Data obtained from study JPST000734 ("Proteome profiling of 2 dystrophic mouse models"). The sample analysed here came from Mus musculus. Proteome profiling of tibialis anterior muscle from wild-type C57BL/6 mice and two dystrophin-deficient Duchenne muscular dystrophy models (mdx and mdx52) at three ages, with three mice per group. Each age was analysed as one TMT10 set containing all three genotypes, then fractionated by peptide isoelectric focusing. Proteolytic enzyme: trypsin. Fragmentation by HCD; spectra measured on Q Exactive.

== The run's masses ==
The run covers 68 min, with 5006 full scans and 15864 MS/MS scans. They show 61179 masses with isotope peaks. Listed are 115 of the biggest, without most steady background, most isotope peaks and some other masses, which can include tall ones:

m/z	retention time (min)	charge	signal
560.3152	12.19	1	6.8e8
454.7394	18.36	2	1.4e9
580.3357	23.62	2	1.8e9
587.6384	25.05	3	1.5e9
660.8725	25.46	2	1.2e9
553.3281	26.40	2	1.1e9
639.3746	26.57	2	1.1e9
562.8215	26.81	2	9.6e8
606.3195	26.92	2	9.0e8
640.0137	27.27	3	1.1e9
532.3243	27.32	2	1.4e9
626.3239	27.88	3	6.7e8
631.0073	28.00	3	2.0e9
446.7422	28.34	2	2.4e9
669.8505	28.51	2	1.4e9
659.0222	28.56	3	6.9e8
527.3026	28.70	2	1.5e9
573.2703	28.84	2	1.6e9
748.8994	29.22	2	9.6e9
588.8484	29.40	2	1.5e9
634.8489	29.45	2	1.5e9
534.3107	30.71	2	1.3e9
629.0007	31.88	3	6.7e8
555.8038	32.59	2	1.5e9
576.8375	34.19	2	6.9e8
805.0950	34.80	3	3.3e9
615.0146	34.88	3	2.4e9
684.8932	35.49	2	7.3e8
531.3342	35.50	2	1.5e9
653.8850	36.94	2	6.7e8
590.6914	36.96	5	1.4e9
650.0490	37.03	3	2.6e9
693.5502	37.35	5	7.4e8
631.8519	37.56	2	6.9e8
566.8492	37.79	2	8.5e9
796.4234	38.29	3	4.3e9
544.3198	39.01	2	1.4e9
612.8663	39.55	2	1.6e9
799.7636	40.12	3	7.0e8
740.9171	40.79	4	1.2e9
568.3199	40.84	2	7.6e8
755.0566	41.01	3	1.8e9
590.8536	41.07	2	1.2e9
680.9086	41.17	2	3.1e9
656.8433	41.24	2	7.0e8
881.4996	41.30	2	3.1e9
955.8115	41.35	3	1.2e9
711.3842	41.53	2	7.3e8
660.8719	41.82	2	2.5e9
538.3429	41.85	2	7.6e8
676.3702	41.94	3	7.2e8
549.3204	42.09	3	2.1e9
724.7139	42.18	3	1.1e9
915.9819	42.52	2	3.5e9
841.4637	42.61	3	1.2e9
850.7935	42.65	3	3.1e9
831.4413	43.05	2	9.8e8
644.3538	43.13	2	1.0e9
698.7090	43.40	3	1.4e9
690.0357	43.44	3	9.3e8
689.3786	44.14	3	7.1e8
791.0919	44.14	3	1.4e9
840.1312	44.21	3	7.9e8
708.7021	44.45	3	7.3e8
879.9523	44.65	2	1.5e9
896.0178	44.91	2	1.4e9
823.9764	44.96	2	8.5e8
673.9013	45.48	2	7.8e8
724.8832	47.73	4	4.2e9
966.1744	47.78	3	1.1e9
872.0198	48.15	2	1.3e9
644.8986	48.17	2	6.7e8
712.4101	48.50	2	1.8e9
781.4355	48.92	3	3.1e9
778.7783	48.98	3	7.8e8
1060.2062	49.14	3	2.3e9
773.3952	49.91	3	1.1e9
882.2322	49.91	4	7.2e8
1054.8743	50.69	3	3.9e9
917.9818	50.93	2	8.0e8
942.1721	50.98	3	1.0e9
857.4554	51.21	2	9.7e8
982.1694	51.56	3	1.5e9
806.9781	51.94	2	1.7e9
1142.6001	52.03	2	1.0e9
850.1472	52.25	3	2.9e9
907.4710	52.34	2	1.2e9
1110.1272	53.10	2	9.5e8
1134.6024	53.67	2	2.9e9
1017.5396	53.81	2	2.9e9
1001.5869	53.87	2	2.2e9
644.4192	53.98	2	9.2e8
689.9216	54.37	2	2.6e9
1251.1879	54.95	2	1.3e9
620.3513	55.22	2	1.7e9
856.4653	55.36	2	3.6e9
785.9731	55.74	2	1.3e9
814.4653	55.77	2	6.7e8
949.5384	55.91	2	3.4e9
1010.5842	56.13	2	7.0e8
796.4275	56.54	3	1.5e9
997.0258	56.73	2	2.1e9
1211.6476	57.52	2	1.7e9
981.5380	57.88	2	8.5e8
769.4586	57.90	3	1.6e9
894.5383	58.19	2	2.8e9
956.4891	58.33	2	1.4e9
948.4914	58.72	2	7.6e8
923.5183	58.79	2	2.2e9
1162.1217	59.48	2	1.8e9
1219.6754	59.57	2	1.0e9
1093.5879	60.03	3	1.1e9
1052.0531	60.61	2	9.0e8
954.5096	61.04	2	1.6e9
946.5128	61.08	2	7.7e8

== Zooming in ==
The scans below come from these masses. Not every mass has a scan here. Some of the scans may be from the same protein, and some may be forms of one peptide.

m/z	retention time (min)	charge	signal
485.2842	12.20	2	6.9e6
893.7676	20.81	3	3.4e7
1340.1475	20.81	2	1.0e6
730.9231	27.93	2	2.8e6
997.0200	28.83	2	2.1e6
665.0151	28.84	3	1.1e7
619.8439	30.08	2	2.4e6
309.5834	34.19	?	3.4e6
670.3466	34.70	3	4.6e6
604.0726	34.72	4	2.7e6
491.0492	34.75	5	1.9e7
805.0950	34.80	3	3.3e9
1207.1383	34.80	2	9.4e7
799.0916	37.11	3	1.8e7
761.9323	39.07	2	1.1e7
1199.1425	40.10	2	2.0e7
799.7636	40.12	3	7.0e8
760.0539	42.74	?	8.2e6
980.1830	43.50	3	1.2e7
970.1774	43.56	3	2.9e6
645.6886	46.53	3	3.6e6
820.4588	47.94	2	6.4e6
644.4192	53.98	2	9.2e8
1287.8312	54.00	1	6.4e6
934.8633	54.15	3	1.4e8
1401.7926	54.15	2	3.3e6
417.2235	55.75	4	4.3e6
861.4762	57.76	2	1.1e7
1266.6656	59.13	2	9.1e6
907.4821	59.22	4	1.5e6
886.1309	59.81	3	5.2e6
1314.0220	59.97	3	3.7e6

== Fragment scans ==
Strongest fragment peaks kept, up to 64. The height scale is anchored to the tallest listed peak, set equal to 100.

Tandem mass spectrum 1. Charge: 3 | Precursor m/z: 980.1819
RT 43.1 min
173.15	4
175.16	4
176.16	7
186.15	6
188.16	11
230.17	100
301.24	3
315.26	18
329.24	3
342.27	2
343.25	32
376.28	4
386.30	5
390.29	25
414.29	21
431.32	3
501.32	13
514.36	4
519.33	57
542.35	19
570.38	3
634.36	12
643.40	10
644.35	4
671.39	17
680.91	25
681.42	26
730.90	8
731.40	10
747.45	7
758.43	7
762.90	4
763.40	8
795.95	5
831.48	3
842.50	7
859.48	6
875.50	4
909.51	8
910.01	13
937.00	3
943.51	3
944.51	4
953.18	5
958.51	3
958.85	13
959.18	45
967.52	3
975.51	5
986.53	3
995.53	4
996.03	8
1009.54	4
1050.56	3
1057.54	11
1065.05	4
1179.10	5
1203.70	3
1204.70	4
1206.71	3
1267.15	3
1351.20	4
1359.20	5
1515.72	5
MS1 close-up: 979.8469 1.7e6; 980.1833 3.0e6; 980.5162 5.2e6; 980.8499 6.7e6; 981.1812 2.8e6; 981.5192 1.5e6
Fragment annotation: 376.28 [y1 +K[TMT6plex]] | 519.33 [y2 +E[Methyl]] | 634.36 [y3 +D] | 747.45 [y4 +L] | 875.50 [y5 +Q] | 680.91 [y7(2+) +K[TMT6plex]Q] | 909.51 [y11(2+)] | 343.25 [b1 +[TMT6plex]-L] | 414.29 [b2 +A] | 542.35 [b3 +Q] | 671.39 [b4 +E] | 758.43 [b5 +S] | 859.48 [b6 +T] | 501.32 [y2-H2O] | 986.53 [y6-NH3] | 958.51 [y12-NH3(2+)] | 1057.54 [b8-CH4SO] | 315.26 [a1] | 386.30 [a2] | 514.36 [a3] | 643.40 [a4] | 831.48 [a6] | 958.85 [precursor-CH4SO(3+)] | 230.17 [whole tag] | 681.42 [y7(2+) iso1] | 910.01 [y11(2+) iso1]
Call: [TMT6plex]-LAQESTM[Oxidation]DVENDK[TMT6plex]QQLDE[Methyl]K[TMT6plex], highly likely, 90%
Source protein: Myosin-1 (Myh1, Q5SX40)

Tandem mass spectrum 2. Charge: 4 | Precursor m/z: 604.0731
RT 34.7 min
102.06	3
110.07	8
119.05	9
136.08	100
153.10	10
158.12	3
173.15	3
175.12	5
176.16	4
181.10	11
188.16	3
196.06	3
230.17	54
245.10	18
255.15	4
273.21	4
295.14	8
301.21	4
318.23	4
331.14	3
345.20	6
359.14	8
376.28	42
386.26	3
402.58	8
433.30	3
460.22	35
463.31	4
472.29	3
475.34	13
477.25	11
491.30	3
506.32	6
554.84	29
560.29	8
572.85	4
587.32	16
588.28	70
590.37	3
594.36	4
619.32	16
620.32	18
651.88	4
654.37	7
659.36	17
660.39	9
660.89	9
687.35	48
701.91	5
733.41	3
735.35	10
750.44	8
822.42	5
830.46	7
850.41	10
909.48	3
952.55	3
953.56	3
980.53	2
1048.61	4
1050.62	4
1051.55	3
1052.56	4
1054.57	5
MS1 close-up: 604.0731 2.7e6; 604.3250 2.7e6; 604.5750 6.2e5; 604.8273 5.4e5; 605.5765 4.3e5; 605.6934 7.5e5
Fragment annotation: 376.28 [y1 +K[TMT6plex]] | 491.30 [y2 +D] | 654.37 [y3 +Y] | 506.32 [y4(2+) +K[TMT6plex]] | 554.84 [y5(2+) +P] | 402.58 [y6(3+) +P] | 660.39 [y7(2+) +N] | 345.20 [b1 +[TMT6plex]-D] | 460.22 [b2 +D] | 588.28 [b3 +Q] | 687.35 [b4 +V] | 850.41 [b5 +Y] | 594.36 [y6-H2O(2+)] | 651.88 [y7-NH3(2+)] | 560.29 [a3] | 659.36 [a4] | 822.42 [a5] | 245.10 [internal-PM[Oxidation]] | 359.14 [internal-PM[Oxidation]N] | 733.41 [internal-PK[TMT6plex]YD] | 830.46 [internal-PPK[TMT6plex]YD] | 136.08 [immonium Y] | 230.17 [whole tag] | 660.89 [y7(2+) iso1]
Call: [TMT6plex]-DDQVYPM[Oxidation]NPPK[TMT6plex]YDK[TMT6plex], almost certain, 99%
Source protein: Myosin-1 (Myh1, Q5SX40)

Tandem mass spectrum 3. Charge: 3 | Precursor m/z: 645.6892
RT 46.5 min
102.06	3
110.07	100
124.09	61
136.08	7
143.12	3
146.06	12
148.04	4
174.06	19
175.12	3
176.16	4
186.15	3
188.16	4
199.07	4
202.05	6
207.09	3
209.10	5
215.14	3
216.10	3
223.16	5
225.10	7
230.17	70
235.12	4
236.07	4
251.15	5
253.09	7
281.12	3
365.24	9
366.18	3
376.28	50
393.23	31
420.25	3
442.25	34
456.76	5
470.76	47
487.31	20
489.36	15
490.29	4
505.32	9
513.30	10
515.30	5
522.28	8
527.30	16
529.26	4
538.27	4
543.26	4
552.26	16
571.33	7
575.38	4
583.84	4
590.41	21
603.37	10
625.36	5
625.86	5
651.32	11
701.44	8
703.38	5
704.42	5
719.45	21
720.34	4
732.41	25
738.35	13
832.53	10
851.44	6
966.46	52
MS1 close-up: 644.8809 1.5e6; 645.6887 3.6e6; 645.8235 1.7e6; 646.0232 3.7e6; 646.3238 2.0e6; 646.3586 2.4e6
Fragment annotation: 376.28 [y1 +K[TMT6plex]] | 489.36 [y2 +L] | 590.41 [y3 +T] | 719.45 [y4 +E] | 832.53 [y5 +L] | 393.23 [b1 +[TMT6plex]-Y] | 522.28 [b2 +E] | 651.32 [b3 +E] | 738.35 [b4 +S] | 851.44 [b5 +L] | 966.46 [b6 +D] | 552.26 [b7(2+) +H] | 701.44 [y4-H2O] | 720.34 [b4-H2O] | 543.26 [b7-H2O(2+)] | 365.24 [a1] | 215.14 [internal-TL] | 223.16 [internal-HL-CO] | 225.10 [internal-DH-CO] | 251.15 [internal-HL] | 253.09 [internal-DH] | 366.18 [internal-LDH] | 102.06 [immonium E] | 110.07 [immonium H] | 136.08 [immonium Y] | 230.17 [whole tag]
Call: [TMT6plex]-YEESLDHLETLK[TMT6plex], almost certain, 99%
Source protein: Myosin-1 (Myh1, Q5SX40)

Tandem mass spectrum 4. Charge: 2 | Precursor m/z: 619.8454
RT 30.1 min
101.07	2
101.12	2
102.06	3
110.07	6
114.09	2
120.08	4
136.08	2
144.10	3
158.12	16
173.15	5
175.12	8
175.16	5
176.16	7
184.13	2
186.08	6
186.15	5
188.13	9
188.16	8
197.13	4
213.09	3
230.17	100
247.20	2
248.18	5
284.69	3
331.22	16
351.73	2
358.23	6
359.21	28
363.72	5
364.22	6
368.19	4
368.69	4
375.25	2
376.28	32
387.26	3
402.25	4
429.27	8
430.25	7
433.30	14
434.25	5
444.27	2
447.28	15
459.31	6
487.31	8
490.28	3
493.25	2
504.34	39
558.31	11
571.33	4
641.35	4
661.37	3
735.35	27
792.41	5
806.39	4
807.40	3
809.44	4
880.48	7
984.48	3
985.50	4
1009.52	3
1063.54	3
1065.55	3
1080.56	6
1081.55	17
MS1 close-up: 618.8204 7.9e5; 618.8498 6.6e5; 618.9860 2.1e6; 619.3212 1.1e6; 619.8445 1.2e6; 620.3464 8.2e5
Fragment annotation: 376.28 [y1 +K[TMT6plex]] | 433.30 [y2 +G] | 504.34 [y3 +A] | 809.44 [y5 +W[Trp->Kynurenin]D] | 880.48 [y6 +A] | 359.21 [b1 +[TMT6plex]-E] | 430.25 [b2 +A] | 735.35 [b4 +W[Trp->Kynurenin]D] | 806.39 [b5 +A] | 487.31 [y3-NH3] | 792.41 [y5-NH3] | 331.22 [a1] | 402.25 [a2] | 102.06 [immonium E] | 230.17 [whole tag]
Call: [TMT6plex]-EAW[Trp->Kynurenin]DAGK[TMT6plex], highly likely, 90%
Source protein: Acetyl-CoA acetyltransferase, mitochondrial (Acat1, Q8QZT1)

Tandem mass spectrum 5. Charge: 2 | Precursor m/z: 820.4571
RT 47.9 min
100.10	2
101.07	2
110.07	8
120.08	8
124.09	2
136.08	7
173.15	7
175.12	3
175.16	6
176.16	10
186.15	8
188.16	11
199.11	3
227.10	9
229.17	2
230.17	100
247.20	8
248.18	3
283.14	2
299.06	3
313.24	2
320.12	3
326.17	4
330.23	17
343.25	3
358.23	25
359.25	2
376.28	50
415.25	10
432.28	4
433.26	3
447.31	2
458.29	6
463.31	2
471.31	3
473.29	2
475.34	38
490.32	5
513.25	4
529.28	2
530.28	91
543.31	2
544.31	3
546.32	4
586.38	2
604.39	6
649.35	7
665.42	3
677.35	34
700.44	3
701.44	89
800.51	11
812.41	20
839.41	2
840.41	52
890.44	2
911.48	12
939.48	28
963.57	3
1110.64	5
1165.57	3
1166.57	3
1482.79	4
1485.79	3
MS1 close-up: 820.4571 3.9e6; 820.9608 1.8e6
Fragment annotation: 376.28 [y1 +K[TMT6plex]] | 475.34 [y2 +V] | 604.39 [y3 +E] | 701.44 [y4 +P] | 800.51 [y5 +V] | 963.57 [y6 +Y] | 1110.64 [y7 +F] | 358.23 [b1 +[TMT6plex]-Q] | 415.25 [b2 +G] | 530.28 [b3 +D] | 677.35 [b4 +F] | 840.41 [b5 +Y] | 939.48 [b6 +V] | 1165.57 [b8 +PE] | 359.25 [y1-NH3] | 586.38 [y3-H2O] | 513.25 [b3-NH3] | 330.23 [a1] | 649.35 [a4] | 812.41 [a5] | 911.48 [a6] | 199.11 [internal-PE-CO] | 227.10 [internal-PE] | 320.12 [internal-GDF] | 326.17 [internal-VPE] | 101.07 [immonium Q] | 120.08 [immonium F] | 136.08 [immonium Y] | 230.17 [whole tag] | 1166.57 [b8 iso1]
Call: [TMT6plex]-QGDFYVPEVK[TMT6plex], almost certain, 99%
Source protein: Testis-expressed protein 264 homolog (Tex264, E9Q137)

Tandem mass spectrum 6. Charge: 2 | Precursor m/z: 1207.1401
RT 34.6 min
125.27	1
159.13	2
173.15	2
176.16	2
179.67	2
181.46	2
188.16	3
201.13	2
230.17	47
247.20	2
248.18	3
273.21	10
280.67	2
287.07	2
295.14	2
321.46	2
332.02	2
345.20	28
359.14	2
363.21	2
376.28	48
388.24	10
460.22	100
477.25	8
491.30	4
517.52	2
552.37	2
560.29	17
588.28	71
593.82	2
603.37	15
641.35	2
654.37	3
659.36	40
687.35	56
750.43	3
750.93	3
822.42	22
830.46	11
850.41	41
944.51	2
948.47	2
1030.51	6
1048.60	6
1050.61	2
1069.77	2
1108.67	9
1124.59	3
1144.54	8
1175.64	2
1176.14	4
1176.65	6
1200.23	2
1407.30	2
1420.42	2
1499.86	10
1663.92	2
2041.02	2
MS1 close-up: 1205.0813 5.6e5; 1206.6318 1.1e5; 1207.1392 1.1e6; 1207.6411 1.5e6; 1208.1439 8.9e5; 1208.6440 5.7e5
The same neutral mass as scan 2, at another charge and at about the same time. Recurring here: that scan's b1, b2, b3, b4, b5, y1, y2 and y3.
Fragment annotation: 376.28 [y1 +K[TMT6plex]] | 491.30 [y2 +D] | 654.37 [y3 +Y] | 1108.67 [y5 +PK[TMT6plex]] | 345.20 [b1 +[TMT6plex]-D] | 460.22 [b2 +D] | 588.28 [b3 +Q] | 687.35 [b4 +V] | 850.41 [b5 +Y] | 1499.86 [y9-CH4SO] | 1030.51 [b7-CH4SO] | 1144.54 [b8-CH4SO] | 560.29 [a3] | 659.36 [a4] | 822.42 [a5] | 359.14 [internal-PM[Oxidation]N] | 552.37 [internal-PPK[TMT6plex]] | 830.46 [internal-PPK[TMT6plex]YD] | 230.17 [whole tag]
Call: [TMT6plex]-DDQVYPM[Oxidation]NPPK[TMT6plex]YDK[TMT6plex], almost certain, 99%
Source protein: Myosin-1 (Myh1, Q5SX40)

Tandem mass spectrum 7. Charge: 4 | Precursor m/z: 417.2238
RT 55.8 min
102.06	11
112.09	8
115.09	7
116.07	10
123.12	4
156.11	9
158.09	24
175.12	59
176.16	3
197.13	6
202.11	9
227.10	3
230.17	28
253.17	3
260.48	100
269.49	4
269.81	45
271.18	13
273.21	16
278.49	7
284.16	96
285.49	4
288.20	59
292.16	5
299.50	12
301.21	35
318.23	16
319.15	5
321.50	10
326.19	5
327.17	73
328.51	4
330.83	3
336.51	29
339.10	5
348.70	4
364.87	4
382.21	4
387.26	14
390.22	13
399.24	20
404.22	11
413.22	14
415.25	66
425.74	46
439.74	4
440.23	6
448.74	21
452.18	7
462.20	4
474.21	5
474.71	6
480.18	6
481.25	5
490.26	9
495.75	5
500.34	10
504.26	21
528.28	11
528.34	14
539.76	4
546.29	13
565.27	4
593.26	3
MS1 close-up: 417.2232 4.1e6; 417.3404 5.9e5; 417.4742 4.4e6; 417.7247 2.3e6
Fragment annotation: 175.12 [y1 +R] | 288.20 [y2 +L] | 546.29 [y4 +EE] | 301.21 [b1 +[TMT6plex]-A] | 415.25 [b2 +N] | 528.34 [b3 +L] | 158.09 [y1-NH3] | 271.18 [y2-NH3] | 399.24 [y3-H2O] | 528.28 [y4-H2O] | 273.21 [a1] | 387.26 [a2] | 500.34 [a3] | 480.18 [internal-LQAE[Cation:Ca]] | 102.06 [immonium E] | 112.09 [immonium R-NH3] | 230.17 [whole tag]
Call: [TMT6plex]-ANLLQAEIEELR, carrying a calcium ion in place of two protons (+37.947 Da) at an undetermined site, highly likely, 90%
Source protein: Myosin-1 (Myh1, Q5SX40) (or a close relative)

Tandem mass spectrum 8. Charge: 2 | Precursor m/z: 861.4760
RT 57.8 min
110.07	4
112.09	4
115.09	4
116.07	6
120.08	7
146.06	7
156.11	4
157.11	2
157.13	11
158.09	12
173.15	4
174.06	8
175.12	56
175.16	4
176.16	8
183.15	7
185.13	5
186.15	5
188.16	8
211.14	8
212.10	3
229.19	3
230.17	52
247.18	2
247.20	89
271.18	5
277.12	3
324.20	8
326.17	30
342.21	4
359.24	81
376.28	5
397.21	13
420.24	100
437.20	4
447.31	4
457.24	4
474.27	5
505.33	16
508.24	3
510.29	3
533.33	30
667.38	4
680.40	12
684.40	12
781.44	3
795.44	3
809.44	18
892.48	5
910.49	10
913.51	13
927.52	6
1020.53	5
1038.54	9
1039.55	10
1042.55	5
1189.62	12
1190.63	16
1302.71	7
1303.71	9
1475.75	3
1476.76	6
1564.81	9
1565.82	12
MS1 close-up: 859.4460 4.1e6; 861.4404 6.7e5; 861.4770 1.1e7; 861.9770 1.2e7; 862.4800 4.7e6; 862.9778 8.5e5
Fragment annotation: 175.12 [y1 +R] | 359.24 [y3 +AI] | 474.27 [y4 +D] | 684.40 [y6 +PL] | 913.51 [y8 +TQ] | 1042.55 [y9 +E] | 1189.62 [y10 +F] | 1302.71 [y11 +I] | 420.24 [b1 +[TMT6plex]-W[Trp->Kynurenin]] | 533.33 [b2 +I] | 680.40 [b3 +F] | 809.44 [b4 +E] | 910.49 [b5 +T] | 1038.54 [b6 +Q] | 157.11 [y1-H2O] | 158.09 [y1-NH3] | 271.18 [y2-NH3] | 342.21 [y3-NH3] | 457.24 [y4-NH3] | 667.38 [y6-NH3] | 795.44 [y7-NH3] | 892.48 [b5-H2O] | 1020.53 [b6-H2O] | 505.33 [a2] | 781.44 [a4] | 157.13 [internal-AI-CO] | 183.15 [internal-PL-CO] | 185.13 [internal-AI] | 211.14 [internal-PL] | 277.12 [internal-FE] | 326.17 [internal-PLD] | 397.21 [internal-PLDA] | 510.29 [internal-PLDAI] | 112.09 [immonium R-NH3] | 120.08 [immonium F] | 230.17 [whole tag] | 1039.55 [b6 iso1] | 1190.63 [y10 iso1] | 1303.71 [y11 iso1]
Call: [TMT6plex]-W[Trp->Kynurenin]IFETQPLDAIR, highly likely, 90%
Source protein: Xin actin-binding repeat-containing protein 1 (Xirp1, O70373)

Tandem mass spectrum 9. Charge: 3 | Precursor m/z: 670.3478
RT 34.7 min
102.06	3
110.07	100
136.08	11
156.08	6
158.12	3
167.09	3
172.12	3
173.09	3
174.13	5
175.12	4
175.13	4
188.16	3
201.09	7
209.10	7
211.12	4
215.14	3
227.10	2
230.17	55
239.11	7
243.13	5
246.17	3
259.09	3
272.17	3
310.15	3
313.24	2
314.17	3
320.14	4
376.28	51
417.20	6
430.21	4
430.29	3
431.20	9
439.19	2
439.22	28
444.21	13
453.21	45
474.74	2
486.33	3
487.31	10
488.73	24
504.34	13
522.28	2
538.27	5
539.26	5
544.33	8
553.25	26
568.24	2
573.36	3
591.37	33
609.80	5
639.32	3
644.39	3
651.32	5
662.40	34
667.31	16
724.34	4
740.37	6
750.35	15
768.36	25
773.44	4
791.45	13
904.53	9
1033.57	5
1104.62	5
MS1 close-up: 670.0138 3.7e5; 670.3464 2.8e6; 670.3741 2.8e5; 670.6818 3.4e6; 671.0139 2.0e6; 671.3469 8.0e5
Fragment annotation: no ion series assigned
Call: unassigned

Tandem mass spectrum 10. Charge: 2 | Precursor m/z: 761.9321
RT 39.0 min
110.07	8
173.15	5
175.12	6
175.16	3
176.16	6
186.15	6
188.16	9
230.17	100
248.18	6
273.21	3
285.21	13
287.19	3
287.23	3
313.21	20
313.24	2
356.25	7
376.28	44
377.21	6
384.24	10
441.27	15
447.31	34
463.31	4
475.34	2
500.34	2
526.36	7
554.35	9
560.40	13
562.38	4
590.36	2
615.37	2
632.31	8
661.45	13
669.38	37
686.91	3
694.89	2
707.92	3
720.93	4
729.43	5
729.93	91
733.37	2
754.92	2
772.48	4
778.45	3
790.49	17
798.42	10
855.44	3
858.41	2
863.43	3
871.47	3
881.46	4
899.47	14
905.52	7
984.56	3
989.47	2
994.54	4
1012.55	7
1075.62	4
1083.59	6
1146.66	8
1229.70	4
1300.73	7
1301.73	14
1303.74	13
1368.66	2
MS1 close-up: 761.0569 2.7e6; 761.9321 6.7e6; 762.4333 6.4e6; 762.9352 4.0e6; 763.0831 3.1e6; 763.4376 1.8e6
Fragment annotation: 376.28 [y1 +K[TMT6plex]] | 447.31 [y2 +A] | 560.40 [y3 +I] | 661.45 [y4 +T] | 790.49 [y5 +E] | 905.52 [y6 +D] | 1075.62 [y8 +GL] | 1146.66 [y9 +A] | 377.21 [b1 +[TMT6plex]-M[Oxidation]] | 733.37 [b5] | 772.48 [y5-H2O] | 384.24 [b2-CH4SO] | 441.27 [b3-CH4SO] | 554.35 [b4-CH4SO] | 669.38 [b5-CH4SO] | 798.42 [b6-CH4SO] | 899.47 [b7-CH4SO] | 1012.55 [b8-CH4SO] | 1083.59 [b9-CH4SO] | 729.93 [precursor-CH4SO(2+)] | 230.17 [whole tag]
Call: [TMT6plex]-M[Oxidation]AGLDETIAK[TMT6plex], almost certain, 99%
Source protein: Myosin-1 (Myh1, Q5SX40) (or a close relative)

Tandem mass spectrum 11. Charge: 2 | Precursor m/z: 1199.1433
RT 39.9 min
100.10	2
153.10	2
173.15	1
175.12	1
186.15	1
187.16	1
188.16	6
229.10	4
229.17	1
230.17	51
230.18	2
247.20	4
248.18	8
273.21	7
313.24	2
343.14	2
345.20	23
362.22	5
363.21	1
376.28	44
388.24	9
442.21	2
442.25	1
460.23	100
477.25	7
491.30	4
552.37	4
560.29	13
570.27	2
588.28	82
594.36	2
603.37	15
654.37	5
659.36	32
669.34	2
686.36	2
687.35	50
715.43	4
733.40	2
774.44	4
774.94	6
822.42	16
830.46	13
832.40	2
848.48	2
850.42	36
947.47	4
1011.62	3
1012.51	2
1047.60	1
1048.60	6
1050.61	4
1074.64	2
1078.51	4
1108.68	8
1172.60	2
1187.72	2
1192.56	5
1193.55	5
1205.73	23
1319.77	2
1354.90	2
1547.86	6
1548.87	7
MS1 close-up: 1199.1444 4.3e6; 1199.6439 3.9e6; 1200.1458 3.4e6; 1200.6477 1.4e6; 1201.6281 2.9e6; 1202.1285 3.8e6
Compared with scan 2, the neutral mass is about 15.99 Da lighter. The peaks in common include scan 2's b1, b2, b3, b4, b5, y1, y2 and y3.
Fragment annotation: 376.28 [y1 +K[TMT6plex]] | 491.30 [y2 +D] | 654.37 [y3 +Y] | 1011.62 [y4 +K[TMT6plex]] | 1108.68 [y5 +P] | 1205.73 [y6 +P] | 1319.77 [y7 +N] | 1547.86 [y9 +PM] | 774.44 [y9(2+)] | 345.20 [b1 +[TMT6plex]-D] | 460.23 [b2 +D] | 588.28 [b3 +Q] | 687.35 [b4 +V] | 850.42 [b5 +Y] | 947.47 [b6 +P] | 1078.51 [b7 +M] | 1192.56 [b8 +N] | 1187.72 [y6-H2O] | 442.21 [b2-H2O] | 570.27 [b3-H2O] | 669.34 [b4-H2O] | 832.40 [b5-H2O] | 560.29 [a3] | 659.36 [a4] | 822.42 [a5] | 229.10 [internal-PM] | 343.14 [internal-PMN] | 552.37 [internal-PPK[TMT6plex]] | 715.43 [internal-PPK[TMT6plex]Y] | 733.40 [internal-PK[TMT6plex]YD] | 830.46 [internal-PPK[TMT6plex]YD] | 230.17 [whole tag] | 774.94 [y9(2+) iso1] | 1193.55 [b8 iso1] | 1548.87 [y9 iso1]
Call: [TMT6plex]-DDQVYPMNPPK[TMT6plex]YDK[TMT6plex], almost certain, 99%
Source protein: Myosin-1 (Myh1, Q5SX40)

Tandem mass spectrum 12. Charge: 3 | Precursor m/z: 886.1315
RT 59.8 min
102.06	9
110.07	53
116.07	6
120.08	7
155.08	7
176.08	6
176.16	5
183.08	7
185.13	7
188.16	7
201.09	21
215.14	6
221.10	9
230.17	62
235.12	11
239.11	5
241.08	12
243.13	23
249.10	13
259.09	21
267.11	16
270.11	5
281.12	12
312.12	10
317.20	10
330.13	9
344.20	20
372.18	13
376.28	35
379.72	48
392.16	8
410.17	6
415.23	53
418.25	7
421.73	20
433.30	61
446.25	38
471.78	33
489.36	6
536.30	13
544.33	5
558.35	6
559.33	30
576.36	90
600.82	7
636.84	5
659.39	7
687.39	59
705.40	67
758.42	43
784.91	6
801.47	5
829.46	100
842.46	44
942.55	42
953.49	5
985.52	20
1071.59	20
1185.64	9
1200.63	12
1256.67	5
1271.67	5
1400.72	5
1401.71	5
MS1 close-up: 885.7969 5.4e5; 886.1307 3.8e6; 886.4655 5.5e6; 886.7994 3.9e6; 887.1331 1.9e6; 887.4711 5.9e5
Fragment annotation: 376.28 [y1 +K[TMT6plex]] | 433.30 [y2 +G] | 576.36 [y3 +E[Methyl]] | 705.40 [y4 +E] | 842.46 [y5 +H] | 421.73 [y5(2+)] | 985.52 [y6 +E[Methyl]] | 1185.64 [y8 +SL] | 1256.67 [y9 +A] | 317.20 [b1 +[TMT6plex]-S] | 446.25 [b2 +E] | 559.33 [b3 +L] | 687.39 [b4 +Q] | 758.42 [b5 +A] | 829.46 [b6 +A] | 942.55 [b7 +L] | 1071.59 [b8 +E] | 1200.63 [b9 +E] | 1271.67 [b10 +A] | 1400.72 [b11 +E] | 558.35 [y3-H2O] | 344.20 [y4-H2O(2+)] | 418.25 [a2] | 659.39 [a4] | 801.47 [a6] | 183.08 [internal-EA-H2O] | 185.13 [internal-AL] | 201.09 [internal-EA] | 215.14 [internal-EL-CO] | 239.11 [internal-HE-CO] | 241.08 [internal-EE-H2O] | 243.13 [internal-EL] | 249.10 [internal-HE-H2O] | 259.09 [internal-EE] | 267.11 [internal-HE] | 281.12 [internal-E[Methyl]H] | 312.12 [internal-EEA-H2O] | 330.13 [internal-EEA] | 372.18 [internal-LEE] | 392.16 [internal-E[Methyl]HE-H2O] | 410.17 [internal-E[Methyl]HE] | 102.06 [immonium E] | 110.07 [immonium H] | 230.17 [whole tag] | 1401.71 [b11 iso1]
Call: [TMT6plex]-SELQAALEEAEASLE[Methyl]HEE[Methyl]GK[TMT6plex], highly likely, 90%
Source protein: Myosin-1 (Myh1, Q5SX40)

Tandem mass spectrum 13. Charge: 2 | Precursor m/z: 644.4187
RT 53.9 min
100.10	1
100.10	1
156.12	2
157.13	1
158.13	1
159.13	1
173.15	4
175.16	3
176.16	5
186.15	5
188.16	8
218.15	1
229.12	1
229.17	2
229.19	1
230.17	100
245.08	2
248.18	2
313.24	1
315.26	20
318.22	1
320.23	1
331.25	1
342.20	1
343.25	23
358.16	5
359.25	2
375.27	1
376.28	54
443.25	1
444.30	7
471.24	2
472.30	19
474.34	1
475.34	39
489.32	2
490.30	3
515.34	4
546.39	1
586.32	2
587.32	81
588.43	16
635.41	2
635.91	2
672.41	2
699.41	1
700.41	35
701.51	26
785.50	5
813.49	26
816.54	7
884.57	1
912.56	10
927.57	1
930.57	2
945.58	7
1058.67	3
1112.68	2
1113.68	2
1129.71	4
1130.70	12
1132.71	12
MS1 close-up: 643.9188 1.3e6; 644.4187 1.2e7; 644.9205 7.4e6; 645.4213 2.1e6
Fragment annotation: 376.28 [y1 +K[TMT6plex]] | 475.34 [y2 +V] | 588.43 [y3 +I] | 701.51 [y4 +L] | 816.54 [y5 +D] | 945.58 [y6 +E] | 343.25 [b1 +[TMT6plex]-L] | 472.30 [b2 +E] | 587.32 [b3 +D] | 700.41 [b4 +L] | 813.49 [b5 +I] | 912.56 [b6 +V] | 359.25 [y1-NH3] | 927.57 [y6-H2O] | 315.26 [a1] | 444.30 [a2] | 672.41 [a4] | 785.50 [a5] | 884.57 [a6] | 635.41 [precursor-H2O(2+)] | 229.12 [internal-DL] | 245.08 [internal-ED] | 342.20 [internal-DLI] | 358.16 [internal-EDL] | 471.24 [internal-EDLI] | 230.17 [whole tag] | 635.91 [precursor-H2O(2+) iso1]
Call: [TMT6plex]-LEDLIVK[TMT6plex], almost certain, 99%
Source protein: Acetyl-CoA acetyltransferase, mitochondrial (Acat1, Q8QZT1)

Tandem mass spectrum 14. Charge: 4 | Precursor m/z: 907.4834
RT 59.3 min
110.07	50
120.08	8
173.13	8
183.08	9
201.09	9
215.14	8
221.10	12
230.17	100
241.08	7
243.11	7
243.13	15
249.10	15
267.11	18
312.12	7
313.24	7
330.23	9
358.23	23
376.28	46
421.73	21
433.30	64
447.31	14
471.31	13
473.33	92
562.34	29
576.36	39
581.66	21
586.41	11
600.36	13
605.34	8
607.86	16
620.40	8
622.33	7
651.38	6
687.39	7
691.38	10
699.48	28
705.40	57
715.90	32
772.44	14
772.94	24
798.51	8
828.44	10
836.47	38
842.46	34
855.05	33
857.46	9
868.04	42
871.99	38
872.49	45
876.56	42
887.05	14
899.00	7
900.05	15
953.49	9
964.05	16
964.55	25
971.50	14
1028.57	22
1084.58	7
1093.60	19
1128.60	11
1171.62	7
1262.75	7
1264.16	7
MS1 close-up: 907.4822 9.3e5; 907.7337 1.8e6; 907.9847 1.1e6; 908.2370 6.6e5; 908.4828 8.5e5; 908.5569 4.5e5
Relative to scan 12, the neutral mass is about 970.53 Da heavier. Recurring here: scan 12's y1, y2, y3, y4, y5 and y5(2+).
Fragment annotation: 376.28 [y1 +K[TMT6plex]] | 433.30 [y2 +G] | 576.36 [y3 +E[Methyl]] | 705.40 [y4 +E] | 842.46 [y5 +H] | 421.73 [y5(2+)] | 971.50 [y6 +E] | 1084.58 [y7 +L] | 1171.62 [y8 +S] | 358.23 [b1 +[TMT6plex]-Q] | 471.31 [b2 +I] | 600.36 [b3 +E] | 857.46 [b5 +QE] | 607.86 [b6(2+) +K[TMT6plex]] | 651.38 [b7(2+) +S] | 715.90 [b8(2+) +E] | 772.44 [b9(2+) +L] | 836.47 [b10(2+) +Q] | 871.99 [b11(2+) +A] | 964.05 [b13(2+) +AL] | 1028.57 [b14(2+) +E] | 1128.60 [b16(2+) +EA] | 687.39 [y4-H2O] | 953.49 [y6-H2O] | 899.00 [b12-NH3(2+)] | 330.23 [a1] | 183.08 [internal-EA-H2O] | 201.09 [internal-EA] | 215.14 [internal-IE-CO] | 243.13 [internal-IE] | 249.10 [internal-EH-H2O] | 267.11 [internal-EH] | 110.07 [immonium H] | 230.17 [whole tag] | 772.94 [b9(2+) iso1] | 872.49 [b11(2+) iso1] | 964.55 [b13(2+) iso1]
Call: [TMT6plex]-QIEQEK[TMT6plex]SELQAALEEAEASLEHEE[Methyl]GK[TMT6plex], about even, 55%; alternatively [TMT6plex]-QIEQEK[TMT6plex]SELQAALEEAEASLEHE[Methyl]EGK[TMT6plex], less likely, 35%
The doubt is over which residue is modified.
Source protein: Myosin-1 (Myh1, Q5SX40)

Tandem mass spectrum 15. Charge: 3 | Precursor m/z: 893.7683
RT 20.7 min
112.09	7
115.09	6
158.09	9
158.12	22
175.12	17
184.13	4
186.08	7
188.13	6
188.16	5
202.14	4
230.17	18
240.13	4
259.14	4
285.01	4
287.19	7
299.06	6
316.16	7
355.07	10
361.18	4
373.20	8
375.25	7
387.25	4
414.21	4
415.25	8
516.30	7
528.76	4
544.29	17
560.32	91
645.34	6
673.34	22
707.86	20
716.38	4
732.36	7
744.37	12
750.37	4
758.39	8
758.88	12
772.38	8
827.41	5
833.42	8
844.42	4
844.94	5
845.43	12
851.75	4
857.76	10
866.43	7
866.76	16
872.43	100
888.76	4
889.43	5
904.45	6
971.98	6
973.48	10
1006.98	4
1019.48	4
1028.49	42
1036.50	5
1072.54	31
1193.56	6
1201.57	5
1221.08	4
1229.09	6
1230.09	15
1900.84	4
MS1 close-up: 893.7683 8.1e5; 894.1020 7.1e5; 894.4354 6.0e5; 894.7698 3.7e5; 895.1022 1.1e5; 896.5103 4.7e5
Fragment annotation: 175.12 [y1 +R] | 560.32 [y5] | 732.36 [y7 +GD] | 833.42 [y8 +T] | 904.45 [y9 +A] | 1072.54 [y11 +PA] | 1201.57 [y12 +E] | 287.19 [b1 +[TMT6plex]-G] | 415.25 [b2 +Q] | 544.29 [b3 +E] | 673.34 [b4 +E] | 744.37 [b5 +A] | 845.43 [b6 +T] | 973.48 [b7 +Q] | 158.09 [y1-NH3] | 259.14 [y2-NH3] | 316.16 [y3-NH3] | 827.41 [b6-H2O] | 1193.56 [b21-H2O(2+)] | 387.25 [a2] | 516.30 [a3] | 645.34 [a4] | 716.38 [a5] | 872.43 [precursor-CH4SO(3+)] | 240.13 [internal-PAA] | 112.09 [immonium R-NH3] | 230.17 [whole tag]
Call: [TMT6plex]-GQEEATQTTM[Oxidation]REPAATGDVQGTR, almost certain, 99%
Source protein: Xin actin-binding repeat-containing protein 1 (Xirp1, O70373)

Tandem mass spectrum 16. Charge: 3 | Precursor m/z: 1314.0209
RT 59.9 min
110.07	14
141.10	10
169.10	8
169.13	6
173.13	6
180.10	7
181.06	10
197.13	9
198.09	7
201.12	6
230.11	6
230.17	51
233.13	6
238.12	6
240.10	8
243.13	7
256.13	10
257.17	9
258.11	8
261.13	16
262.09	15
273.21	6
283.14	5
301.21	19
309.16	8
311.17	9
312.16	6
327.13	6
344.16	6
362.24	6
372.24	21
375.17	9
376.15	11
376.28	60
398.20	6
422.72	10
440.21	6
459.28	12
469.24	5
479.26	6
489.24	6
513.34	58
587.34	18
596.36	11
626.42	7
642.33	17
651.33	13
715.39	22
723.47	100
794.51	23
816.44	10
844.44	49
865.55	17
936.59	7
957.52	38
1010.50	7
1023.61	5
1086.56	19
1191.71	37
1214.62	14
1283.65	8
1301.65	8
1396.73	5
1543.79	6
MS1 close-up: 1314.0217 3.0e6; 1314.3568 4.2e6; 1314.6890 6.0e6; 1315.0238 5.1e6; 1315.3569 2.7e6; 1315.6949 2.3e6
Fragment annotation: 376.28 [y1 +K[TMT6plex]] | 513.34 [y2 +H] | 257.17 [y2(2+)] | 626.42 [y3 +L] | 723.47 [y4 +P] | 362.24 [y4(2+)] | 794.51 [y5 +A] | 865.55 [y6 +A] | 936.59 [y7 +A] | 1023.61 [y8 +S] | 1191.71 [y10 +PA] | 596.36 [y10(2+)] | 301.21 [b1 +[TMT6plex]-A] | 372.24 [b2 +A] | 459.28 [b3 +S] | 587.34 [b4 +Q] | 715.39 [b5 +Q] | 844.44 [b6 +E] | 957.52 [b7 +I] | 1086.56 [b8 +E] | 1214.62 [b9 +Q] | 1301.65 [b10 +S] | 1543.79 [b12 +IE] | 1283.65 [b10-H2O] | 1396.73 [b11-H2O] | 273.21 [a1] | 816.44 [a6] | 141.10 [internal-PA-CO] | 169.10 [internal-PA] | 173.13 [internal-SI-CO] | 201.12 [internal-SI] | 230.11 [internal-ASA] | 233.13 [internal-M[Oxidation]L-CO] | 238.12 [internal-PAS-H2O] | 240.10 [internal-QE-H2O] | 243.13 [internal-EI] | 256.13 [internal-PAS] | 258.11 [internal-QE] | 261.13 [internal-M[Oxidation]L] | 262.09 [internal-NM[Oxidation]] | 311.17 [internal-AAAP] | 375.17 [internal-LNM[Oxidation]] | 376.15 [internal-M[Oxidation]LD] | 398.20 [internal-PASAA] | 469.24 [internal-PASAAA] | 489.24 [internal-LM[Oxidation]LD] | 110.07 [immonium H] | 230.17 [whole tag]
Call: [TMT6plex]-AASQQEIEQSIETLNM[Oxidation]LM[Oxidation]LDLEPASAAAPLHK[TMT6plex], almost certain, 99%
Source protein: Tensin-1 (Tns1, E9Q0S6)

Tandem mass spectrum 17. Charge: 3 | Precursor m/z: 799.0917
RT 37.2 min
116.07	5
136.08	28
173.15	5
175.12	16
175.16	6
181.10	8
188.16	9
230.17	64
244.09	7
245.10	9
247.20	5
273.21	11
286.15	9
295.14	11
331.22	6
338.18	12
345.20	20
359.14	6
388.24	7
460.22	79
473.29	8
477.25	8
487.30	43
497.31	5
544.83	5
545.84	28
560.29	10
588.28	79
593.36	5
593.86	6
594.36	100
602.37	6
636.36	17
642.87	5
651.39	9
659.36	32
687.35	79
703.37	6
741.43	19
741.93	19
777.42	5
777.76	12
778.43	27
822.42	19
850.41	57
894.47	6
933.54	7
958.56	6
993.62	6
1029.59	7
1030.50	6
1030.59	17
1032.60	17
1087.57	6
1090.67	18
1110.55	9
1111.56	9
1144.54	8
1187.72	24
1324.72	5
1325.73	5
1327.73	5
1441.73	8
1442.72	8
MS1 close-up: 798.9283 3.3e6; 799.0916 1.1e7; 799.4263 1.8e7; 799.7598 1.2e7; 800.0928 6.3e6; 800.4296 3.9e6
Relative to scan 2, this peptide measures about 18.01 Da lighter. Shared peaks include scan 2's b1, b2, b3, b4 and b5. Moved by the same mass, divided by the ion's charge: that scan's y2 to 473.29, y3 to 636.36, y4(2+) to 497.31, y5(2+) to 545.84, y7(2+) to 651.39.
Fragment annotation: 473.29 [y2 +D[Dehydrated]K[TMT6plex]] | 636.36 [y3 +Y] | 993.62 [y4 +K[TMT6plex]] | 497.31 [y4(2+)] | 1090.67 [y5 +P] | 545.84 [y5(2+)] | 1187.72 [y6 +P] | 594.36 [y6(2+)] | 651.39 [y7(2+) +N] | 345.20 [b1 +[TMT6plex]-D] | 460.22 [b2 +D] | 588.28 [b3 +Q] | 687.35 [b4 +V] | 850.41 [b5 +Y] | 642.87 [y7-NH3(2+)] | 1030.50 [b7-CH4SO] | 1144.54 [b8-CH4SO] | 560.29 [a3] | 659.36 [a4] | 822.42 [a5] | 777.76 [precursor-CH4SO(3+)] | 244.09 [internal-DQ] | 245.10 [internal-PM[Oxidation]] | 359.14 [internal-PM[Oxidation]N] | 136.08 [immonium Y] | 230.17 [whole tag]
Call: [TMT6plex]-DDQVYPM[Oxidation]NPPK[TMT6plex]YD[Dehydrated]K[TMT6plex], more likely than not, 75%; alternatively [TMT6plex]-DDQVYP[Oxidation]MNPPK[TMT6plex]YD[Dehydrated]K[TMT6plex], less likely, 10%
The doubt is over which residue is modified.
Source protein: Myosin-1 (Myh1, Q5SX40)

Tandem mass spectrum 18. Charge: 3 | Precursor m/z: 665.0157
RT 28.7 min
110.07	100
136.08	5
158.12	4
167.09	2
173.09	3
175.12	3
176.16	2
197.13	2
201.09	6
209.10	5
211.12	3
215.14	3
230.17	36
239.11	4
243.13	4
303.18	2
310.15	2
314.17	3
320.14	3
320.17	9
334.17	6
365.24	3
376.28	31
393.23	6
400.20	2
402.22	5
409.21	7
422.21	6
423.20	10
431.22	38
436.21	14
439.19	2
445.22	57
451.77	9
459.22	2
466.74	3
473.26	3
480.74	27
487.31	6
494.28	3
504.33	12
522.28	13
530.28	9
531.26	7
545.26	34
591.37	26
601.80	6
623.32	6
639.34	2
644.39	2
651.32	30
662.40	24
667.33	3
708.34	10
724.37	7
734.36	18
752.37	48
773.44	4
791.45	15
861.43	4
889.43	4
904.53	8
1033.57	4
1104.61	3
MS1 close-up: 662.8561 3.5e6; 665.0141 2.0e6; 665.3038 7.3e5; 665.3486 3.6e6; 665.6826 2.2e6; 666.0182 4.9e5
Fragment annotation: 376.28 [y1 +K[TMT6plex]] | 504.33 [y2 +Q] | 591.37 [y3 +S] | 662.40 [y4 +A] | 791.45 [y5 +E] | 904.53 [y6 +L] | 1033.57 [y7 +E] | 1104.61 [y8 +A] | 393.23 [b1 +[TMT6plex]-Y] | 522.28 [b2 +E] | 651.32 [b3 +E] | 752.37 [b4 +T] | 889.43 [b5 +H] | 445.22 [b5(2+)] | 480.74 [b6(2+) +A] | 545.26 [b7(2+) +E] | 601.80 [b8(2+) +L] | 487.31 [y2-NH3] | 644.39 [y4-H2O] | 773.44 [y5-H2O] | 734.36 [b4-H2O] | 436.21 [b5-H2O(2+)] | 365.24 [a1] | 494.28 [a2] | 623.32 [a3] | 724.37 [a4] | 861.43 [a5] | 173.09 [internal-AE-CO] | 201.09 [internal-AE] | 209.10 [internal-HA] | 211.12 [internal-TH-CO] | 215.14 [internal-EL-CO] | 239.11 [internal-TH] | 243.13 [internal-EL] | 310.15 [internal-THA] | 314.17 [internal-AEL] | 439.19 [internal-ETHA] | 110.07 [immonium H] | 136.08 [immonium Y] | 230.17 [whole tag]
Call: [TMT6plex]-YEETHAELEASQK[TMT6plex], almost certain, 99%
Source protein: Myosin-1 (Myh1, Q5SX40) (or a close relative)

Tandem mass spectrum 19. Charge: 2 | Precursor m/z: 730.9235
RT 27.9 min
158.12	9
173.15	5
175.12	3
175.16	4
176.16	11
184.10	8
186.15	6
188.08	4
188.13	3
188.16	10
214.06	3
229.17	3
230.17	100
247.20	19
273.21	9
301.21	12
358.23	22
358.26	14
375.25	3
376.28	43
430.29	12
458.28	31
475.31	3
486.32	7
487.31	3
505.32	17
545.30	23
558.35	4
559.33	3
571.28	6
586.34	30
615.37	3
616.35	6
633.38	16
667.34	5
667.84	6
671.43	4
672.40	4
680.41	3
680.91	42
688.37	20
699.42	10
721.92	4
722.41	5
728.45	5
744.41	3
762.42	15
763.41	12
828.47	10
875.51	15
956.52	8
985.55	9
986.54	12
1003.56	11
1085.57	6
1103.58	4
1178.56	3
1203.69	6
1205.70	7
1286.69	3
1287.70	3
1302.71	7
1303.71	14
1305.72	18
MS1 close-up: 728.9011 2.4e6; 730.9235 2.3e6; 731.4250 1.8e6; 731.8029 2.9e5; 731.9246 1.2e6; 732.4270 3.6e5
Fragment annotation: 376.28 [y1 +K[TMT6plex]] | 505.32 [y2 +E] | 633.38 [y3 +Q] | 762.42 [y4 +E] | 875.51 [y5 +I] | 1003.56 [y6 +Q] | 458.28 [b1 +[TMT6plex]-K[Succinyl]] | 586.34 [b2 +Q] | 699.42 [b3 +I] | 828.47 [b4 +E] | 956.52 [b5 +Q] | 1085.57 [b6 +E] | 358.26 [y1-H2O] | 487.31 [y2-H2O] | 615.37 [y3-H2O] | 616.35 [y3-NH3] | 744.41 [y4-H2O] | 985.55 [y6-H2O] | 986.54 [y6-NH3] | 430.29 [a1] | 558.35 [a2] | 671.43 [a3] | 721.92 [precursor-H2O(2+)] | 722.41 [precursor-NH3(2+)] | 230.17 [whole tag]
Call: [TMT6plex]-K[Succinyl]QIEQEK[TMT6plex], highly likely, 90%
Source protein: Myosin-1 (Myh1, Q5SX40)

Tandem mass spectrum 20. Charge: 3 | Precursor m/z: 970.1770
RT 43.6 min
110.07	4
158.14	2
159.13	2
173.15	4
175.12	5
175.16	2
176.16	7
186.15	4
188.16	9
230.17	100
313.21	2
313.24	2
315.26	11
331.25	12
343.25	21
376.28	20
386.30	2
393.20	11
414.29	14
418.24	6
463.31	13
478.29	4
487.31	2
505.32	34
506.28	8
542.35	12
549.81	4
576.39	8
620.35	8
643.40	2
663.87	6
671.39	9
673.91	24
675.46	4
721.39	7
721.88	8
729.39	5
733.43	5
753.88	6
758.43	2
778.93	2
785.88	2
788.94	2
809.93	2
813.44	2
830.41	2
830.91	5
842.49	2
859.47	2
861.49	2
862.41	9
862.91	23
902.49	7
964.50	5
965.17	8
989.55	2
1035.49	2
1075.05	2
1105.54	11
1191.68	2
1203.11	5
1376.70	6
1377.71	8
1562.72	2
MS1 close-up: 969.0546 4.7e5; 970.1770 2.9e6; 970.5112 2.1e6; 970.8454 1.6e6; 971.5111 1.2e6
Against scan 1, the neutral mass is about 30.01 Da lighter. Recurring here: that scan's b1, b2, b3, b4, b5, b6 and y1.
Fragment annotation: 376.28 [y1 +K[TMT6plex]] | 505.32 [y2 +E] | 620.35 [y3 +D] | 733.43 [y4 +L] | 861.49 [y5 +Q] | 989.55 [y6 +Q] | 673.91 [y7(2+) +K[TMT6plex]] | 902.49 [y11(2+)] | 343.25 [b1 +[TMT6plex]-L] | 414.29 [b2 +A] | 542.35 [b3 +Q] | 671.39 [b4 +E] | 758.43 [b5 +S] | 859.47 [b6 +T] | 1105.54 [b8 +MD] | 1562.72 [b12] | 487.31 [y2-H2O] | 315.26 [a1] | 386.30 [a2] | 643.40 [a4] | 964.50 [precursor-NH3(3+)] | 230.17 [whole tag]
Call: [TMT6plex]-LAQESTMDVENDK[TMT6plex]QQLDEK[TMT6plex], almost certain, 99%
Source protein: Myosin-1 (Myh1, Q5SX40)

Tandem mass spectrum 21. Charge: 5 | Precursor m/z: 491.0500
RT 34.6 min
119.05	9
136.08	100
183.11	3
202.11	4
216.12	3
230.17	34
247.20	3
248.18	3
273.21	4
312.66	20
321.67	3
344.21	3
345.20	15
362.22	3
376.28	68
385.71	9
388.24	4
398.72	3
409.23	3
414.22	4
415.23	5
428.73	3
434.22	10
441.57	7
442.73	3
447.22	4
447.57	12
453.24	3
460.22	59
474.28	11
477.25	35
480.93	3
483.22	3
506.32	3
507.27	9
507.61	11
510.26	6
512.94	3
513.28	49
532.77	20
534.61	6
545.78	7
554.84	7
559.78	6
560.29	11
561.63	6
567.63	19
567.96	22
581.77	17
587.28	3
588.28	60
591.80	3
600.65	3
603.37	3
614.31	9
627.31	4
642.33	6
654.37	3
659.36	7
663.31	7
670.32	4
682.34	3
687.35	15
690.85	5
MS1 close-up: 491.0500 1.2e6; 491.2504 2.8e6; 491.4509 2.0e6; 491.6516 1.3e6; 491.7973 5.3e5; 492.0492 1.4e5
Fragment annotation: no ion series assigned
Call: unassigned

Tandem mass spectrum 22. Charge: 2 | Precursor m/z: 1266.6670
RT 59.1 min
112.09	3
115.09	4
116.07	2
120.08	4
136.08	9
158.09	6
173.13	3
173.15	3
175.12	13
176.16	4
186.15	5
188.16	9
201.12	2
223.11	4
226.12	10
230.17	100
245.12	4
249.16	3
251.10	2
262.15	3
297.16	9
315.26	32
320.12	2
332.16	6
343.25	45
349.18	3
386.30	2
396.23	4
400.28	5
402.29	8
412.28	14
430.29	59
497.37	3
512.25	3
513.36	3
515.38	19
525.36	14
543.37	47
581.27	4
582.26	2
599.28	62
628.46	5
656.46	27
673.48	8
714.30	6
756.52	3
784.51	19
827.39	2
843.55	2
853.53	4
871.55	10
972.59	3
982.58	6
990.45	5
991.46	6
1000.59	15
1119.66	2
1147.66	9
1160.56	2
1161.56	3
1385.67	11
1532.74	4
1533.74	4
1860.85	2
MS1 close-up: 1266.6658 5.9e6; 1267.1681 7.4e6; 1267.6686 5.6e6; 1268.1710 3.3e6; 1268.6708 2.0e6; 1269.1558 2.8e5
Fragment annotation: 175.12 [y1 +R] | 262.15 [y2 +S] | 349.18 [y3 +S] | 512.25 [y4 +Y] | 599.28 [y5 +S] | 714.30 [y6 +D] | 827.39 [y7 +I] | 990.45 [y8 +Y] | 1160.56 [y10 +AV] | 1385.67 [y12 +PQ] | 1532.74 [y13 +F] | 343.25 [b1 +[TMT6plex]-I] | 430.29 [b2 +S] | 543.37 [b3 +L] | 656.46 [b4 +L] | 784.51 [b5 +Q] | 871.55 [b6 +S] | 1000.59 [b7 +E] | 1147.66 [b8 +F] | 158.09 [y1-NH3] | 245.12 [y2-NH3] | 332.16 [y3-NH3] | 581.27 [y5-H2O] | 412.28 [b2-H2O] | 525.36 [b3-H2O] | 853.53 [b6-H2O] | 982.58 [b7-H2O] | 315.26 [a1] | 402.29 [a2] | 515.38 [a3] | 628.46 [a4] | 756.52 [a5] | 843.55 [a6] | 972.59 [a7] | 1119.66 [a8] | 173.13 [internal-SL-CO] | 201.12 [internal-SL] | 223.11 [internal-SY-CO] | 226.12 [internal-PQ] | 251.10 [internal-SY] | 297.16 [internal-PQA] | 396.23 [internal-PQAV] | 112.09 [immonium R-NH3] | 120.08 [immonium F] | 136.08 [immonium Y] | 230.17 [whole tag] | 991.46 [y8 iso1] | 1161.56 [y10 iso1] | 1533.74 [y13 iso1]
Call: [TMT6plex]-ISLLQSEFPQAVYIDSYSSR, almost certain, 99%
Source protein: NADH dehydrogenase [ubiquinone] 1 alpha subcomplex assembly factor 3 (Ndufaf3, Q9JKL4)

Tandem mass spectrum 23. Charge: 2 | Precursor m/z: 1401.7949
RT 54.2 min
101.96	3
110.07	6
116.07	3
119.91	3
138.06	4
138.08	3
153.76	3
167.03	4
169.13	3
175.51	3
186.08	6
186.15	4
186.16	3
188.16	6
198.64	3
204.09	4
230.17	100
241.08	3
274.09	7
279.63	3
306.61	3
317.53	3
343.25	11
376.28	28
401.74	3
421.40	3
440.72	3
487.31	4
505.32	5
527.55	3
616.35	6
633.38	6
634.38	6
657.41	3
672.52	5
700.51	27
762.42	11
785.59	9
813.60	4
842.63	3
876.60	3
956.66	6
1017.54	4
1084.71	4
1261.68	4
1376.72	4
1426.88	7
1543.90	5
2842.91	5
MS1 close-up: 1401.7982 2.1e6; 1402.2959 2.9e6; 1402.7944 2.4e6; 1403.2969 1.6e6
Fragment annotation: 376.28 [y1 +K[TMT6plex]] | 505.32 [y2 +E] | 633.38 [y3 +Q] | 762.42 [y4 +E] | 1261.68 [y9] | 1376.72 [y10 +D] | 343.25 [b1 +[TMT6plex]-I] | 700.51 [b2 +K[TMT6plex]] | 813.60 [b3 +L] | 956.66 [b4 +E[Methyl]] | 1084.71 [b5 +Q] | 1426.88 [b8 +QVD] | 487.31 [y2-H2O] | 616.35 [y3-NH3] | 672.52 [a2] | 230.17 [whole tag]
Call: [TMT6plex]-IK[TMT6plex]LE[Methyl]QQVDDLEGSLEQEK[TMT6plex], highly likely, 90%
Source protein: Myosin-1 (Myh1, Q5SX40) (or a close relative)

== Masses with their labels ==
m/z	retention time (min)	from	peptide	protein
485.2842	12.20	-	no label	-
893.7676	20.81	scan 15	[TMT6plex]-GQEEATQTTM[Oxidation]REPAATGDVQGTR	Xirp1
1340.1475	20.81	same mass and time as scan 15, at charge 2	[TMT6plex]-GQEEATQTTM[Oxidation]REPAATGDVQGTR	Xirp1
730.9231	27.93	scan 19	[TMT6plex]-K[Succinyl]QIEQEK[TMT6plex]	Myh1
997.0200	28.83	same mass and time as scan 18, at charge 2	[TMT6plex]-YEETHAELEASQK[TMT6plex]	Myh1 (or a close relative)
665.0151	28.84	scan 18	[TMT6plex]-YEETHAELEASQK[TMT6plex]	Myh1 (or a close relative)
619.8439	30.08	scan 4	[TMT6plex]-EAW[Trp->Kynurenin]DAGK[TMT6plex]	Acat1
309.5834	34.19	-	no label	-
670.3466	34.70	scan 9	no label	-
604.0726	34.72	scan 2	[TMT6plex]-DDQVYPM[Oxidation]NPPK[TMT6plex]YDK[TMT6plex]	Myh1
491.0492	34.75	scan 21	no label	-
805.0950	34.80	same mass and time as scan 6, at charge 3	[TMT6plex]-DDQVYPM[Oxidation]NPPK[TMT6plex]YDK[TMT6plex]	Myh1
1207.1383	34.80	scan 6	[TMT6plex]-DDQVYPM[Oxidation]NPPK[TMT6plex]YDK[TMT6plex]	Myh1
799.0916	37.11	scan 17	[TMT6plex]-DDQVYPM[Oxidation]NPPK[TMT6plex]YD[Dehydrated]K[TMT6plex] (site uncertain)	Myh1
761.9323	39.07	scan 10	[TMT6plex]-M[Oxidation]AGLDETIAK[TMT6plex]	Myh1 (or a close relative)
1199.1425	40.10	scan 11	[TMT6plex]-DDQVYPMNPPK[TMT6plex]YDK[TMT6plex]	Myh1
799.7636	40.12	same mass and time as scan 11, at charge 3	[TMT6plex]-DDQVYPMNPPK[TMT6plex]YDK[TMT6plex]	Myh1
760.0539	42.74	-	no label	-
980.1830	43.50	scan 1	[TMT6plex]-LAQESTM[Oxidation]DVENDK[TMT6plex]QQLDE[Methyl]K[TMT6plex]	Myh1
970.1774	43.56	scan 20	[TMT6plex]-LAQESTMDVENDK[TMT6plex]QQLDEK[TMT6plex]	Myh1
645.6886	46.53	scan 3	[TMT6plex]-YEESLDHLETLK[TMT6plex]	Myh1
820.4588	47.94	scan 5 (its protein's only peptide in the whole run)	[TMT6plex]-QGDFYVPEVK[TMT6plex]	Tex264 (rests on one peptide)
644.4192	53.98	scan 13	[TMT6plex]-LEDLIVK[TMT6plex]	Acat1
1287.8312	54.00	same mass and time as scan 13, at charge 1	[TMT6plex]-LEDLIVK[TMT6plex]	Acat1
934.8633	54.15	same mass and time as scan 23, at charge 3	[TMT6plex]-IK[TMT6plex]LE[Methyl]QQVDDLEGSLEQEK[TMT6plex]	Myh1 (or a close relative)
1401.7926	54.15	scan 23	[TMT6plex]-IK[TMT6plex]LE[Methyl]QQVDDLEGSLEQEK[TMT6plex]	Myh1 (or a close relative)
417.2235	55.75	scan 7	[TMT6plex]-ANLLQAEIEELR + a calcium ion in place of two protons (+37.947 Da) (site open)	Myh1 (or a close relative)
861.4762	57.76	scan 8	[TMT6plex]-W[Trp->Kynurenin]IFETQPLDAIR	Xirp1
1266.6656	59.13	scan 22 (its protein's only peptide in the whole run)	[TMT6plex]-ISLLQSEFPQAVYIDSYSSR	Ndufaf3 (rests on one peptide)
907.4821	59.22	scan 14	[TMT6plex]-QIEQEK[TMT6plex]SELQAALEEAEASLEHEE[Methyl]GK[TMT6plex] (site uncertain)	Myh1
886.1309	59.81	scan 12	[TMT6plex]-SELQAALEEAEASLE[Methyl]HEE[Methyl]GK[TMT6plex]	Myh1
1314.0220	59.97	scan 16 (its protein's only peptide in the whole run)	[TMT6plex]-AASQQEIEQSIETLNM[Oxidation]LM[Oxidation]LDLEPASAAAPLHK[TMT6plex]	Tns1 (rests on one peptide)

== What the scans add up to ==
- Scans 1, 2, 3, 6, 7, 10, 11, 12, 14, 17, 18, 19, 20 and 23: 10 peptides of Myosin-1 (Myh1, Q5SX40). These scans cover residues 74-87, 989-998, 1032-1049, 1068-1086, 1467-1479, 1495-1506, 1538-1564 and 1685-1696 of its 1942 residues. 4 of the peptides could also come from a close relative.
- Scans 4 and 13: 2 peptides of Acetyl-CoA acetyltransferase, mitochondrial (Acat1, Q8QZT1). These scans cover residues 172-178 and 221-227 of its 424 residues.
- Scans 8 and 15: 2 peptides of Xin actin-binding repeat-containing protein 1 (Xirp1, O70373). These scans cover residues 170-192 and 309-320 of its 1129 residues.